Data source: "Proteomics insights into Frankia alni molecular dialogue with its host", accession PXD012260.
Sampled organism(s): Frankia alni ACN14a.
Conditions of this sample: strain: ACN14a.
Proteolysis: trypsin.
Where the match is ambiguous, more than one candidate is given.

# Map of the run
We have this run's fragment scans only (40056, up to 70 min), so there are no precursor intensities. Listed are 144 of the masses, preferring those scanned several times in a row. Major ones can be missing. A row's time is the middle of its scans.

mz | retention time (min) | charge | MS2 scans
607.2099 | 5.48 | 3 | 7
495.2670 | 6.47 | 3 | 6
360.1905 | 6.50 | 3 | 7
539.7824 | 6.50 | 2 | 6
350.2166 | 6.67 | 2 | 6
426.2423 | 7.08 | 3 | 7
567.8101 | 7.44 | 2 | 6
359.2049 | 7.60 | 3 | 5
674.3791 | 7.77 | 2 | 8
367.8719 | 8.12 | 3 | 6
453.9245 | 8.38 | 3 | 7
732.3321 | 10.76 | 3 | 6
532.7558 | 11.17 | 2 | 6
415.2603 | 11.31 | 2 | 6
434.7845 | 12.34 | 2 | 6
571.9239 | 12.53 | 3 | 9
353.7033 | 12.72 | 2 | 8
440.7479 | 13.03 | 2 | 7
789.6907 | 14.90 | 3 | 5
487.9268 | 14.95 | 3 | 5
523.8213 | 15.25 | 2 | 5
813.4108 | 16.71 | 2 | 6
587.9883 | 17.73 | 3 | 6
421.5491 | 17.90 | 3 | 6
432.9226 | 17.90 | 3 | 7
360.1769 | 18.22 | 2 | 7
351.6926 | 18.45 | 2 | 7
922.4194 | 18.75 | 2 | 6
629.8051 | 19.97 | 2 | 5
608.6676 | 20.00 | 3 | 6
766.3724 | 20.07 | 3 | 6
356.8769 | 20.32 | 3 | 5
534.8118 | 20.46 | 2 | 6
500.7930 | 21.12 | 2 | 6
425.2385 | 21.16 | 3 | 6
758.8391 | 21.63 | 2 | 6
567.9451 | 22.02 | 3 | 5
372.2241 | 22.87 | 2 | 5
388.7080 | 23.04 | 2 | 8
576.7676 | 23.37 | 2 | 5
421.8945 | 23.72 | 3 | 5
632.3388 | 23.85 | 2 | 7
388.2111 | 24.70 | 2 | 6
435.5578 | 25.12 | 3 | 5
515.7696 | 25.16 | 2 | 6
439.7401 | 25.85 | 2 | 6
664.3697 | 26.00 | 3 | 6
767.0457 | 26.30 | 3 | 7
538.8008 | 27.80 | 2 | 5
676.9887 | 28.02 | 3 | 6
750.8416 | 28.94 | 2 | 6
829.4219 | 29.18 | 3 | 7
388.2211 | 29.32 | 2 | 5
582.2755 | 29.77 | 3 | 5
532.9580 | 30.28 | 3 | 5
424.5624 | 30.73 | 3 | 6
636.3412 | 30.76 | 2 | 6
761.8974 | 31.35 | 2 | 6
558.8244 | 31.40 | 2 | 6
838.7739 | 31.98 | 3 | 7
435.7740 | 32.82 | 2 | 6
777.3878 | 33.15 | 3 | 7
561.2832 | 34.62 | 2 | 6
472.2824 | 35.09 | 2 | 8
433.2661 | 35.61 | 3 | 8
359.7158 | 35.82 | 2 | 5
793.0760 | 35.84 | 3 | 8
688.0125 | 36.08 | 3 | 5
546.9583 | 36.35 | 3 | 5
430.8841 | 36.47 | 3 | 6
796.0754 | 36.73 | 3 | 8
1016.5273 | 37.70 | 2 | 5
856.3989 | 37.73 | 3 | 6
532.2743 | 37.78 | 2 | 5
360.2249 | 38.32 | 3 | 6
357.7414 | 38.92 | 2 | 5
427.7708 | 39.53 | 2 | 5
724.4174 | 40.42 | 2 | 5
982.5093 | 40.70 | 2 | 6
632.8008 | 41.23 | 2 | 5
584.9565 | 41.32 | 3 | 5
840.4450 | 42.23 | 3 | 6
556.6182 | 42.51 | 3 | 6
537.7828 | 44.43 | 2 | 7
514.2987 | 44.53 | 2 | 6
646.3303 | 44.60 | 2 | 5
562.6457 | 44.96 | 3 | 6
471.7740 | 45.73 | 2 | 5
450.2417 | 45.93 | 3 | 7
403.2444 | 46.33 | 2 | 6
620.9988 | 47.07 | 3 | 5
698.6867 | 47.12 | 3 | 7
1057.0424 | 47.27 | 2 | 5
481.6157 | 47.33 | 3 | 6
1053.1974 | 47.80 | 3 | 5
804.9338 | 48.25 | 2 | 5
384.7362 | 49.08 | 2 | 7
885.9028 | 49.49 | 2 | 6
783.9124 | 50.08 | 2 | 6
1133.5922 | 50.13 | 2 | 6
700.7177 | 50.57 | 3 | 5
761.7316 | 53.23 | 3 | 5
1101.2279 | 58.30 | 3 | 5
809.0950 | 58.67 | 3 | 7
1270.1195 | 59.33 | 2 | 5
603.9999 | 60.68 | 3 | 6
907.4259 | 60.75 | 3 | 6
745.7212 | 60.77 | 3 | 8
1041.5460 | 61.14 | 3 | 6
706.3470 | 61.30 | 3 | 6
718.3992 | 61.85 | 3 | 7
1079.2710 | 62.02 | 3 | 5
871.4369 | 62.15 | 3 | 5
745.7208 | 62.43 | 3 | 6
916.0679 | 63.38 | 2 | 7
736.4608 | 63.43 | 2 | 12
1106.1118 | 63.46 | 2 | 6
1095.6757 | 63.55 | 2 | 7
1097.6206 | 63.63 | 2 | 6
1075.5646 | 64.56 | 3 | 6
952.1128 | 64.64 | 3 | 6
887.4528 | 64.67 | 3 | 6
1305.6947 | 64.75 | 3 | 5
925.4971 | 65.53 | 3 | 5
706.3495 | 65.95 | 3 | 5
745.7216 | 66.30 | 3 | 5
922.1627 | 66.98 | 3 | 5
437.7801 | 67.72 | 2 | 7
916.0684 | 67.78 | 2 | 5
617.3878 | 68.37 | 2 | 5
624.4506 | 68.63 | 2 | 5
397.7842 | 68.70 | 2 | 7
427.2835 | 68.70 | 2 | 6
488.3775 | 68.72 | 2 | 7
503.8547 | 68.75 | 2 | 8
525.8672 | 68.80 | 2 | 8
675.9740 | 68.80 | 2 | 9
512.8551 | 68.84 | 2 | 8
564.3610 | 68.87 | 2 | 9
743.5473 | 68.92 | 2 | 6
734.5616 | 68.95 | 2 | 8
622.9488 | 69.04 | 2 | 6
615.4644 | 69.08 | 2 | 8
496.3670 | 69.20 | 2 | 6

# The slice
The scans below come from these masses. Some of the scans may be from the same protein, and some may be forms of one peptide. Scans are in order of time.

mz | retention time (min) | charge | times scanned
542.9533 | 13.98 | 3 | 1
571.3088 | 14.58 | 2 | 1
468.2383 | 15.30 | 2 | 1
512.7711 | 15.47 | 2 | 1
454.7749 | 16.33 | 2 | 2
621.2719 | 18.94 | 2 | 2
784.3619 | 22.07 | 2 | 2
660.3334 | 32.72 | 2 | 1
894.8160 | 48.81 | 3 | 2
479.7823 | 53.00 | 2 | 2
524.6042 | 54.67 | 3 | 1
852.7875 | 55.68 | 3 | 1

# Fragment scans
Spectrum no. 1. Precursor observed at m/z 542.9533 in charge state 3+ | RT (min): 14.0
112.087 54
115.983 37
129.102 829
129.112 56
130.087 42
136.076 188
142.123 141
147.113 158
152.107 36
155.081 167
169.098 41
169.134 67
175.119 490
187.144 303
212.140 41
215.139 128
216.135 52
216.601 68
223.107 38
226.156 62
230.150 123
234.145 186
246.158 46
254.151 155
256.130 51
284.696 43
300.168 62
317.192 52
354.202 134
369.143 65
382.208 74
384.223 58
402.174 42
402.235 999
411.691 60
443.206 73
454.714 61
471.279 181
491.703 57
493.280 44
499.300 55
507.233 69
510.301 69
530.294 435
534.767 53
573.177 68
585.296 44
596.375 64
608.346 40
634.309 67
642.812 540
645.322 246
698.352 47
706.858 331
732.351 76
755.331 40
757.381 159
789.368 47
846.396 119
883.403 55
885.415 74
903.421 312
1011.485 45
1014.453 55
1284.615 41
Plausible peptides:
1) LTKPGVQGGGSDGAPASK - very high
Matched peaks:
147.113 y(1)
234.145 y(2)
402.235 y(4)
530.294 y(6)
645.322 y(7)
732.351 y(8)
789.368 y(9)
846.396 y(10)
903.421 y(11)
1284.615 y(15)
642.812 y(15)++
706.858 y(16)++
757.381 y(17)++
215.139 b(2)
596.375 b(6)
129.102 y(1)-H2O
130.087 y(1)-NH3
216.135 y(2)-H2O
384.223 y(4)-H2O
885.415 y(11)-H2O
443.206 y(11)-H2O++
1014.453 y(12)-NH3
507.233 y(12)-H2O++
698.352 y(16)-NH3++
354.202 b(7)-NH3++
187.144 a(2)
155.081 PG internal
169.098 AP internal
212.140 TK-H2O internal
226.156 KP internal
230.150 TK internal
254.151 PGV internal
256.130 PAS internal
382.208 PGVQ internal

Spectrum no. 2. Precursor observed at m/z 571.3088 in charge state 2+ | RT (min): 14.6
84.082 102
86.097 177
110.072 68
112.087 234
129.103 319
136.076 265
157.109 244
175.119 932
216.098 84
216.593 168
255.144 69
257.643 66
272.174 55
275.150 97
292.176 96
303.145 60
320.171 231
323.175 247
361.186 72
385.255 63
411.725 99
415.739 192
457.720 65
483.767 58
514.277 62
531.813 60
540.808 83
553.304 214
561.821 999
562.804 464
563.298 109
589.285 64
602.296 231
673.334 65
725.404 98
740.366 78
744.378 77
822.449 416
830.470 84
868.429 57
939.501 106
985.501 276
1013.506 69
Plausible peptides:
1) RYPPPEQVR - very high
Matched peaks:
175.119 y(1)
725.404 y(6)
822.449 y(7)
411.725 y(7)++
985.501 y(8)
320.171 b(2)
514.277 b(4)
257.643 b(4)++
740.366 b(6)
868.429 b(7)
157.109 y(1)-H2O
303.145 b(2)-NH3
292.176 a(2)
562.804 parent-NH3++
112.087 R-NH3 immonium
136.076 Y immonium

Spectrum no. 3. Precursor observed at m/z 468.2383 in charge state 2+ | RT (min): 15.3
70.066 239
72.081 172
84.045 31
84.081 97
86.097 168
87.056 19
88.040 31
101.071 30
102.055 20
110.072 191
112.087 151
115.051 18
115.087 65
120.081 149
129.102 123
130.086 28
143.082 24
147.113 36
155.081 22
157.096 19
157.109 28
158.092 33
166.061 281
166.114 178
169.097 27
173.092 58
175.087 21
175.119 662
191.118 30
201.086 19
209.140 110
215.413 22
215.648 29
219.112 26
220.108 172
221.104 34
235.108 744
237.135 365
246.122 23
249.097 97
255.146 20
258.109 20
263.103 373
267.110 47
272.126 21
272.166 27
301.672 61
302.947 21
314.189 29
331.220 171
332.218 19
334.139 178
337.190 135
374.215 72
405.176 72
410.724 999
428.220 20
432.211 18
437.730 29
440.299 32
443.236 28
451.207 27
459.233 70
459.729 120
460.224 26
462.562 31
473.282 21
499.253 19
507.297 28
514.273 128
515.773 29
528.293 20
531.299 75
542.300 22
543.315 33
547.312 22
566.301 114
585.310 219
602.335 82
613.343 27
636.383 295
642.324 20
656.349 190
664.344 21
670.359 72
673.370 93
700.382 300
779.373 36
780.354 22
Plausible peptides:
1) DFAAAERR - very high
Matched peaks:
175.119 y(1)
331.220 y(2)
531.299 y(4)
602.335 y(5)
301.672 y(5)++
673.370 y(6)
337.190 y(6)++
410.724 y(7)++
263.103 b(2)
334.139 b(3)
405.176 b(4)
157.109 y(1)-H2O
158.092 y(1)-NH3
314.189 y(2)-NH3
443.236 y(3)-NH3
514.273 y(4)-NH3
585.310 y(5)-NH3
656.349 y(6)-NH3
88.040 a(1)
235.108 a(2)
459.233 parent-H2O++
459.729 parent-NH3++
115.087 AA-CO internal
143.082 AA internal
173.092 AE-CO internal
191.118 FA-CO internal
201.086 AE internal
219.112 FA internal
272.126 AAE internal
84.045 E-H2O immonium
102.055 E immonium
112.087 R-NH3 immonium
120.081 F immonium

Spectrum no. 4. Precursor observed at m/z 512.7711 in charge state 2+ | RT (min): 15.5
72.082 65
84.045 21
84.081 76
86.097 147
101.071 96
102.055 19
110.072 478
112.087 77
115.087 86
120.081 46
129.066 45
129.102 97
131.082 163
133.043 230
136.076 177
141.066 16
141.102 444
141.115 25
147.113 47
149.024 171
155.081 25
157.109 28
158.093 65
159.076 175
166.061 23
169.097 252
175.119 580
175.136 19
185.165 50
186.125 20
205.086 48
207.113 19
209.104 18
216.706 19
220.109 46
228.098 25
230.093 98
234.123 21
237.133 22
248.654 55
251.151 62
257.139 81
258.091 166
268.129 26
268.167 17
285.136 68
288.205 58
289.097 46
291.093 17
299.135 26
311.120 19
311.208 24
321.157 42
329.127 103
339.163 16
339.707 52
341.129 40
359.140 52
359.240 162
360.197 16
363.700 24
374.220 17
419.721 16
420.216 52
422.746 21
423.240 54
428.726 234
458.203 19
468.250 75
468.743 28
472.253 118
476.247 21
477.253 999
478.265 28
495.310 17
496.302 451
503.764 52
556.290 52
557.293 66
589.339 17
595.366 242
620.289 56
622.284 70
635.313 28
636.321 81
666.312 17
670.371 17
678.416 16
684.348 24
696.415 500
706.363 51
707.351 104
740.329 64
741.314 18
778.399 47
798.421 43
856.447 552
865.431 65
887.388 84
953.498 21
Plausible peptides:
1) APC[Carbamidomethyl]TVHALR - very high
Matched peaks:
175.119 y(1)
288.205 y(2)
359.240 y(3)
496.302 y(4)
248.654 y(4)++
595.366 y(5)
696.415 y(6)
856.447 y(7)
428.726 y(7)++
953.498 y(8)
477.253 y(8)++
169.097 b(2)
329.127 b(3)
157.109 y(1)-H2O
158.093 y(1)-NH3
339.707 y(6)-H2O++
419.721 y(7)-H2O++
420.216 y(7)-NH3++
468.250 y(8)-H2O++
468.743 y(8)-NH3++
311.120 b(3)-H2O
141.102 a(2)
503.764 parent-H2O++
209.104 HA internal
237.133 VH internal
258.091 PC[Carbamidomethyl] internal
341.129 PC[Carbamidomethyl]T-H2O internal
359.140 PC[Carbamidomethyl]T internal
72.082 V immonium
86.097 L/I immonium
110.072 H immonium
112.087 R-NH3 immonium
133.043 C(cam) immonium

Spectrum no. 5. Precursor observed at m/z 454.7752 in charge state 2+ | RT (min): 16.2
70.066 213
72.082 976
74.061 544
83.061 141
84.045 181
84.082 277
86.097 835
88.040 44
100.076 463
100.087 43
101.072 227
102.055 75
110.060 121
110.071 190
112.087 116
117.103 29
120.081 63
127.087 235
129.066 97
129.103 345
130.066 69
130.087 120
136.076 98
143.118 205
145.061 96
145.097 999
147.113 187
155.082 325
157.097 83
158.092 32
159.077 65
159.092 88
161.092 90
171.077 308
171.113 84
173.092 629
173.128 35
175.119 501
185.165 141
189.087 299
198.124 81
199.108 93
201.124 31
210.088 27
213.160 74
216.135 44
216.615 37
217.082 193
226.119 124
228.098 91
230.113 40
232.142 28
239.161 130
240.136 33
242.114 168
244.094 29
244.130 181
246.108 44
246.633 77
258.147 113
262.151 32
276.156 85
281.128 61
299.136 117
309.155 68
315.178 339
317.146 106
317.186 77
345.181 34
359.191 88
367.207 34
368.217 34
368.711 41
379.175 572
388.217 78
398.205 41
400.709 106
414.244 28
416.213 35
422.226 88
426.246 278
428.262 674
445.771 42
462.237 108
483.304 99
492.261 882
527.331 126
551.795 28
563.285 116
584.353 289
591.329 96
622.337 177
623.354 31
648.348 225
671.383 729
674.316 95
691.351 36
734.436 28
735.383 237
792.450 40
Plausible peptides:
1) VGIGRPPGR - high
Matched peaks:
175.119 y(1)
232.142 y(2)
426.246 y(4)
157.097 b(2)
483.304 b(5)
734.436 b(8)
158.092 y(1)-NH3
622.337 y(6)-NH3
368.217 y(7)-NH3++
792.450 y(8)-NH3
129.103 a(2)
445.771 parent-H2O++
70.066 P immonium
72.082 V immonium
86.097 L/I immonium
112.087 R-NH3 immonium
Another precursor seems to contribute: ATSGVIGM[Oxidation]R/2 at m/z 454.24, with b(2) 173.092, b(4) 317.146, y(3) 379.175, b(5) 416.213, y(4) 492.261, y(5) 591.329, y(6) 648.348, y(7) 735.383

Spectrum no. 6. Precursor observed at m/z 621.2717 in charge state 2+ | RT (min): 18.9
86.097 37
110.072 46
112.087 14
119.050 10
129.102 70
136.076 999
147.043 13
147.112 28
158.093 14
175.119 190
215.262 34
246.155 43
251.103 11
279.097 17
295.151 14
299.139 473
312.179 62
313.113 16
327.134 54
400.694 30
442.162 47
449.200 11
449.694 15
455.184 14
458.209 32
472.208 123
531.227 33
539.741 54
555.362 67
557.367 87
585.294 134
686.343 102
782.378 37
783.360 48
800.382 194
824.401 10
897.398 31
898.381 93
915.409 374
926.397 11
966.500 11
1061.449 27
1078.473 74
Plausible peptides:
1) YYDNTLC[Carbamidomethyl]HR - very high
Matched peaks:
175.119 y(1)
312.179 y(2)
472.208 y(3)
585.294 y(4)
686.343 y(5)
800.382 y(6)
400.694 y(6)++
915.409 y(7)
458.209 y(7)++
1078.473 y(8)
539.741 y(8)++
327.134 b(2)
442.162 b(3)
158.093 y(1)-NH3
295.151 y(2)-NH3
455.184 y(3)-NH3
782.378 y(6)-H2O
783.360 y(6)-NH3
897.398 y(7)-H2O
898.381 y(7)-NH3
449.200 y(7)-H2O++
449.694 y(7)-NH3++
1061.449 y(8)-NH3
531.227 y(8)-NH3++
299.139 a(2)
251.103 YD-CO internal
279.097 YD internal
86.097 L/I immonium
110.072 H immonium
112.087 R-NH3 immonium
136.076 Y immonium

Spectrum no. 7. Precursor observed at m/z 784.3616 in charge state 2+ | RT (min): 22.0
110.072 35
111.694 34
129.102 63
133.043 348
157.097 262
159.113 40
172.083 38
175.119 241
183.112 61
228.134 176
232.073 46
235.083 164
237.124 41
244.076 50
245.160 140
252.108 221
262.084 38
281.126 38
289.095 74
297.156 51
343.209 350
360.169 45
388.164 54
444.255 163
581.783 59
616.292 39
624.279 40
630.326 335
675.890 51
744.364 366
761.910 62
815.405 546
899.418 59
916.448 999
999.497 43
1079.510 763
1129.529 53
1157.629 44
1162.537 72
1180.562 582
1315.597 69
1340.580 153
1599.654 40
Plausible peptides:
1) VGAC[Carbamidomethyl]TYTANGETPAR - very high
Matched peaks:
175.119 y(1)
343.209 y(3)
444.255 y(4)
630.326 y(6)
744.364 y(7)
815.405 y(8)
916.448 y(9)
1079.510 y(10)
1180.562 y(11)
1340.580 y(12)
157.097 b(2)
228.134 b(3)
388.164 b(4)
899.418 y(9)-NH3
1162.537 y(11)-H2O
581.783 y(11)-H2O++
129.102 a(2)
360.169 a(4)
232.073 AC[Carbamidomethyl] internal
244.076 C[Carbamidomethyl]T-H2O internal
262.084 C[Carbamidomethyl]T internal
289.095 GAC[Carbamidomethyl] internal
133.043 C(cam) immonium

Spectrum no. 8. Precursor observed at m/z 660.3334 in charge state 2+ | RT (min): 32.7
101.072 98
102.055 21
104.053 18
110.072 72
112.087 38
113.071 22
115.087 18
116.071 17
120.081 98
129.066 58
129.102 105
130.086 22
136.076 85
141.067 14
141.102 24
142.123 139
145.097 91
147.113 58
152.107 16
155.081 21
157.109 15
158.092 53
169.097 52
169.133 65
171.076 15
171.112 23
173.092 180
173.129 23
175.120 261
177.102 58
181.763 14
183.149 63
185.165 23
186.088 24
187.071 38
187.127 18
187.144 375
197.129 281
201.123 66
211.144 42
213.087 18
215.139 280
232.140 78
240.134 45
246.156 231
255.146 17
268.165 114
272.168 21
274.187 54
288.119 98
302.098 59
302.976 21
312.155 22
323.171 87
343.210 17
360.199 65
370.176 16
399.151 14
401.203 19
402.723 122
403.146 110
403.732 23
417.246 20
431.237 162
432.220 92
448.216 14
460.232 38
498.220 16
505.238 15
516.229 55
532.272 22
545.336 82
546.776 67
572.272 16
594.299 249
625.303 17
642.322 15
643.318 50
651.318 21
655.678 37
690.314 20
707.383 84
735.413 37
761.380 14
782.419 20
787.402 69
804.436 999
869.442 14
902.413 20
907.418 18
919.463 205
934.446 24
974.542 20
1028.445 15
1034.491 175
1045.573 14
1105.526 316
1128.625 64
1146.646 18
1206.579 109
Plausible peptides:
1) ITADDPIYAQGR - very high
Matched peaks:
175.120 y(1)
232.140 y(2)
360.199 y(3)
431.237 y(4)
594.299 y(5)
707.383 y(6)
804.436 y(7)
402.723 y(7)++
919.463 y(8)
460.232 y(8)++
1034.491 y(9)
1105.526 y(10)
1206.579 y(11)
215.139 b(2)
401.203 b(4)
516.229 b(5)
157.109 y(1)-H2O
158.092 y(1)-NH3
197.129 b(2)-H2O
268.165 b(3)-H2O
498.220 b(5)-H2O
187.144 a(2)
145.097 TA-CO internal
155.081 TA-H2O internal
173.092 TA internal
183.149 PI-CO internal
186.088 QG internal
187.071 AD internal
211.144 PI internal
213.087 DP internal
288.119 TAD internal
302.098 ADD internal
399.151 ADDP internal
403.146 TADD internal
101.072 Q immonium
112.087 R-NH3 immonium
136.076 Y immonium

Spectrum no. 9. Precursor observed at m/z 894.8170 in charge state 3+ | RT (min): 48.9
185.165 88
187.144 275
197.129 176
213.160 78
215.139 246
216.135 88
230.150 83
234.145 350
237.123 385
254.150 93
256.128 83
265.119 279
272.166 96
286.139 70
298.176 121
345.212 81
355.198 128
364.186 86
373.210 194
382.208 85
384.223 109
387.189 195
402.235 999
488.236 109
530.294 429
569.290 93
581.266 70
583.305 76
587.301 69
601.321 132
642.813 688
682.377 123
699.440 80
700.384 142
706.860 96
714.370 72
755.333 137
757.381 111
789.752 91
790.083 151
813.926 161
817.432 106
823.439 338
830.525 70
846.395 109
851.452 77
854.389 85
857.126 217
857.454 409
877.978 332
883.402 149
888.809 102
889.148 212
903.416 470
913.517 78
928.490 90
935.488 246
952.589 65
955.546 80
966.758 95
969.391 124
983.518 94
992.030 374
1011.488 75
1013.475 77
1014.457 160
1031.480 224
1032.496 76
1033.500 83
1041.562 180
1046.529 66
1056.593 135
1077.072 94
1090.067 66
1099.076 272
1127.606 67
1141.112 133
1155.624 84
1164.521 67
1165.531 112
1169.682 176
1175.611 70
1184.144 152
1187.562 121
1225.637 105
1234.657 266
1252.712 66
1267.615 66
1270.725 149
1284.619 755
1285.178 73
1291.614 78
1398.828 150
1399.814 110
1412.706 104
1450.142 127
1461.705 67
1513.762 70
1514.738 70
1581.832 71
Against scan 1, the neutral mass is about 1055.59 Da heavier. Recurring here: scan 1's y(4), y(6), y(10), y(11), y(15), y(15)++, y(16)++ and y(17)++.
Plausible peptides:
1) ITTGLDVLDKLTKPGVQGGGSDGAPASK - very high
Matched peaks:
234.145 y(2)
402.235 y(4)
530.294 y(6)
846.395 y(10)
903.416 y(11)
1031.480 y(12)
1187.562 y(14)
1284.619 y(15)
642.813 y(15)++
1412.706 y(16)
706.860 y(16)++
1513.762 y(17)
757.381 y(17)++
813.926 y(18)++
877.978 y(19)++
935.488 y(20)++
992.030 y(21)++
1041.562 y(22)++
1099.076 y(23)++
1155.624 y(24)++
789.752 y(25)+++
1234.657 y(26)++
823.439 y(26)+++
1285.178 y(27)++
857.126 y(27)+++
215.139 b(2)
373.210 b(4)
601.321 b(6)
700.384 b(7)
928.490 b(9)
1056.593 b(10)
1169.682 b(11)
1270.725 b(12)
1398.828 b(13)
1077.072 b(22)++
1141.112 b(24)++
216.135 y(2)-H2O
384.223 y(4)-H2O
1013.475 y(12)-H2O
1014.457 y(12)-NH3
983.518 y(21)-NH3++
1090.067 y(23)-H2O++
1175.611 y(25)-NH3++
1225.637 y(26)-H2O++
197.129 b(2)-H2O
298.176 b(3)-H2O
355.198 b(4)-H2O
583.305 b(6)-H2O
682.377 b(7)-H2O
1252.712 b(12)-H2O
187.144 a(2)
345.212 a(4)
888.809 parent-H2O+++
889.148 parent-NH3+++
185.165 VL-CO internal
213.160 VL internal
230.150 TK internal
254.150 PGV internal
256.128 PAS internal
286.139 GLD internal
382.208 PGVQ internal
387.189 TGLD internal
790.083 y(25)+++ isotope
857.454 y(27)+++ isotope

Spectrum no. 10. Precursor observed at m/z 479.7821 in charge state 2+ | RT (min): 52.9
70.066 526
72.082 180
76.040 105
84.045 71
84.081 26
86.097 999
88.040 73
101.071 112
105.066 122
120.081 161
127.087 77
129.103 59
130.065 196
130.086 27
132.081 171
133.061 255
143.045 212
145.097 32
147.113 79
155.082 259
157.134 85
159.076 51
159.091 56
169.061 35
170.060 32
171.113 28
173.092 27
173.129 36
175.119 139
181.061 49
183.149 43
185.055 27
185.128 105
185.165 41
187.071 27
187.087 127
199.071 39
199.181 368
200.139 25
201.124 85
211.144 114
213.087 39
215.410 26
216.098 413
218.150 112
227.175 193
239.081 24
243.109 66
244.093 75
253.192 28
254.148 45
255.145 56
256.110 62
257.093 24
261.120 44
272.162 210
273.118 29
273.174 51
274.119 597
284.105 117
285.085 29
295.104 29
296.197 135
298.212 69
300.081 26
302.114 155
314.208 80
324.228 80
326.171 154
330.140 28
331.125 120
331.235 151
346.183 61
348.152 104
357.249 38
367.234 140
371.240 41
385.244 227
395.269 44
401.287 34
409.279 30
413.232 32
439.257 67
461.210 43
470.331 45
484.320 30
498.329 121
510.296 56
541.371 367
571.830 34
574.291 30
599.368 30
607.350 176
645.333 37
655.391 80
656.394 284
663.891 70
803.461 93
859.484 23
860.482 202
Plausible peptides:
1) ILSIAISQGG - very high
Matched peaks:
76.040 y(1)
133.061 y(2)
261.120 y(3)
348.152 y(4)
227.175 b(2)
314.208 b(3)
498.329 b(5)
243.109 y(3)-H2O
244.093 y(3)-NH3
330.140 y(4)-H2O
331.125 y(4)-NH3
296.197 b(3)-H2O
409.279 b(4)-H2O
199.181 a(2)
470.331 a(5)
254.148 SIA-H2O internal
272.162 SIA internal
273.118 SQG internal
298.212 IAI internal
385.244 LSIA internal
84.045 Q-NH3 immonium
86.097 L/I immonium
101.071 Q immonium

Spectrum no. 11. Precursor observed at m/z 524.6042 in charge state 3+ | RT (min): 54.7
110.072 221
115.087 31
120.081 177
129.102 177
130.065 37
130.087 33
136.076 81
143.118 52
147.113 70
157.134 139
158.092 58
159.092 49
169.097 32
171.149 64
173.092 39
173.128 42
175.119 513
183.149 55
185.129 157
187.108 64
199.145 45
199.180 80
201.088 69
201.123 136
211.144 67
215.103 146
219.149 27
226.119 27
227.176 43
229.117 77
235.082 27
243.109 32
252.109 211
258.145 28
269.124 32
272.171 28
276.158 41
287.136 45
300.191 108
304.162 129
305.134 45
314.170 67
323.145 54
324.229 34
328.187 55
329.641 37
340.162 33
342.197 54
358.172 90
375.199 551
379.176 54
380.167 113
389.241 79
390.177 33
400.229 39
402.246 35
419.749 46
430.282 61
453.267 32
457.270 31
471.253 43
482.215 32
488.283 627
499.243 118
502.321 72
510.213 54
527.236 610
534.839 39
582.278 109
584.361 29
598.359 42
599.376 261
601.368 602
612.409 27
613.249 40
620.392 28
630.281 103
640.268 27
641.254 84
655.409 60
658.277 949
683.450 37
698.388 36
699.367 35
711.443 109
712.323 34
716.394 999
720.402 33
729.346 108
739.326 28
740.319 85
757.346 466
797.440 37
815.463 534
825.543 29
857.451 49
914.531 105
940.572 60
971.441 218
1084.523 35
Plausible peptides:
1) HNAGFMVVDLLAER - very high
Matched peaks:
175.119 y(1)
304.162 y(2)
375.199 y(3)
488.283 y(4)
601.368 y(5)
716.394 y(6)
815.463 y(7)
914.531 y(8)
252.109 b(2)
323.145 b(3)
380.167 b(4)
527.236 b(5)
658.277 b(6)
329.641 b(6)++
757.346 b(7)
379.176 b(7)++
971.441 b(9)
1084.523 b(10)
158.092 y(1)-NH3
287.136 y(2)-NH3
358.172 y(3)-NH3
471.253 y(4)-NH3
698.388 y(6)-H2O
699.367 y(6)-NH3
235.082 b(2)-NH3
305.134 b(3)-H2O
510.213 b(5)-NH3
640.268 b(6)-H2O
641.254 b(6)-NH3
740.319 b(7)-NH3
499.243 a(5)
630.281 a(6)
729.346 a(7)
157.134 LA-CO internal
171.149 VV-CO internal
173.092 AE-CO internal
185.129 LA internal
187.108 VD-CO internal
199.145 VV internal
199.180 LL-CO internal
201.088 AE internal
201.123 DL-CO internal
215.103 VD internal
227.176 LL internal
229.117 DL internal
243.109 NAG internal
314.170 VVD internal
328.187 VDL internal
390.177 NAGF internal
110.072 H immonium
120.081 F immonium

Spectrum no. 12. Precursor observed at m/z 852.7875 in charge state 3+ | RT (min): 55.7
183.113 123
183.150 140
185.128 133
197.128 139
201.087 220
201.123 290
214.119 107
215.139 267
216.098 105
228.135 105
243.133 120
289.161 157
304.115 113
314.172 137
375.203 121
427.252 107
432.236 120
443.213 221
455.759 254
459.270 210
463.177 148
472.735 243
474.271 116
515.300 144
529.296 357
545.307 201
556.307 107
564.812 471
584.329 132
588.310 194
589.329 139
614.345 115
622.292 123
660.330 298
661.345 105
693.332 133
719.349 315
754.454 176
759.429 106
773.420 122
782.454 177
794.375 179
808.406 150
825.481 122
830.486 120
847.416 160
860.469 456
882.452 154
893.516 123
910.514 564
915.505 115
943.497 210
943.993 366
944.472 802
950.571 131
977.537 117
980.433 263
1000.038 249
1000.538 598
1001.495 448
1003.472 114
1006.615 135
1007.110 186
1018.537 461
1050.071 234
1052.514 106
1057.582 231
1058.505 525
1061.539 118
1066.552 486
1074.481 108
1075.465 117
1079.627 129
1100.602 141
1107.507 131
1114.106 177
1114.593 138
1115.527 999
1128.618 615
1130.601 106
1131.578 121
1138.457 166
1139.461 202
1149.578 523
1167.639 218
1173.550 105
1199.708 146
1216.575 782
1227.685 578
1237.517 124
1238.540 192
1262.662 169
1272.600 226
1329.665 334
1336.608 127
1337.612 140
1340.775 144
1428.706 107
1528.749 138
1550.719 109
Plausible peptides:
1) RLGAALAEAGFAVITGGGPGAMEAVNR - very high
Matched peaks:
289.161 y(2)
459.270 y(4)
588.310 y(5)
719.349 y(6)
847.416 y(8)
944.472 y(9)
472.735 y(9)++
1001.495 y(10)
1058.505 y(11)
1115.527 y(12)
1216.575 y(13)
1329.665 y(14)
1428.706 y(15)
782.454 b(8)
427.252 b(9)++
910.514 b(10)
455.759 b(10)++
1057.582 b(11)
529.296 b(11)++
1128.618 b(12)
564.812 b(12)++
1227.685 b(13)
614.345 b(13)++
1340.775 b(14)
556.307 b(12)-NH3++
754.454 a(8)
185.128 AL internal
197.128 IT-H2O internal
201.087 AE internal
214.119 VN internal
215.139 IT internal
216.098 TGG internal
314.172 LAE internal
375.203 GFAV internal

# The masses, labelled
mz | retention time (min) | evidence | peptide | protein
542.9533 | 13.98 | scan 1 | LTKPGVQGGGSDGAPASK | Peptidyl-prolyl cis-trans isomerase B (PPIase B) (Rotamase B) (Q0RNT5)
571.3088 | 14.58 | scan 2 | RYPPPEQVR | Lysine decarboxylase family protein (Q0RCV0)
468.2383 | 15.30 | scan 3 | DFAAAERR | pth
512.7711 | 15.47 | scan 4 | APC[Carbamidomethyl]TVHALR | Peptidyl-prolyl cis-trans isomerase B (PPIase B) (Rotamase B) (Q0RNT5)
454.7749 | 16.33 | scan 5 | VGIGRPPGR | pth
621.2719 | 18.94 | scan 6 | YYDNTLC[Carbamidomethyl]HR | Peptidyl-prolyl cis-trans isomerase B (PPIase B) (Rotamase B) (Q0RNT5)
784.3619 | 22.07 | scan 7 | VGAC[Carbamidomethyl]TYTANGETPAR | Peptidyl-prolyl cis-trans isomerase B (PPIase B) (Rotamase B) (Q0RNT5)
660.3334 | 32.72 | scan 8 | ITADDPIYAQGR | Lysine decarboxylase family protein (Q0RCV0)
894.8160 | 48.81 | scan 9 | ITTGLDVLDKLTKPGVQGGGSDGAPASK | Peptidyl-prolyl cis-trans isomerase B (PPIase B) (Rotamase B) (Q0RNT5)
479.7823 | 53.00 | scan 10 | ILSIAISQGG | Peptidyl-prolyl cis-trans isomerase B (PPIase B) (Rotamase B) (Q0RNT5)
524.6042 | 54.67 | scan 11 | HNAGFMVVDLLAER | pth
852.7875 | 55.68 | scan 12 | RLGAALAEAGFAVITGGGPGAMEAVNR | Lysine decarboxylase family protein (Q0RCV0)

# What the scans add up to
- Scans 1, 4, 6, 7, 9 and 10: 6 peptides of Peptidyl-prolyl cis-trans isomerase B (PPIase B) (Rotamase B) (FRAAL2152, Q0RNT5). These scans cover residues 45-59, 95-103, 110-118, 202-229 and 232-241 of its 241 residues.
- Scans 2, 8 and 12: 3 peptides of Lysine decarboxylase family protein (FRAAL6100, Q0RCV0). These scans cover residues 65-73 and 138-176 of its 319 residues.
- Scans 3, 5 and 11: 3 peptides of Peptidyl-tRNA hydrolase (pth, Q0RCD6). These scans cover residues 28-41, 140-148 and 158-165 of its 197 residues.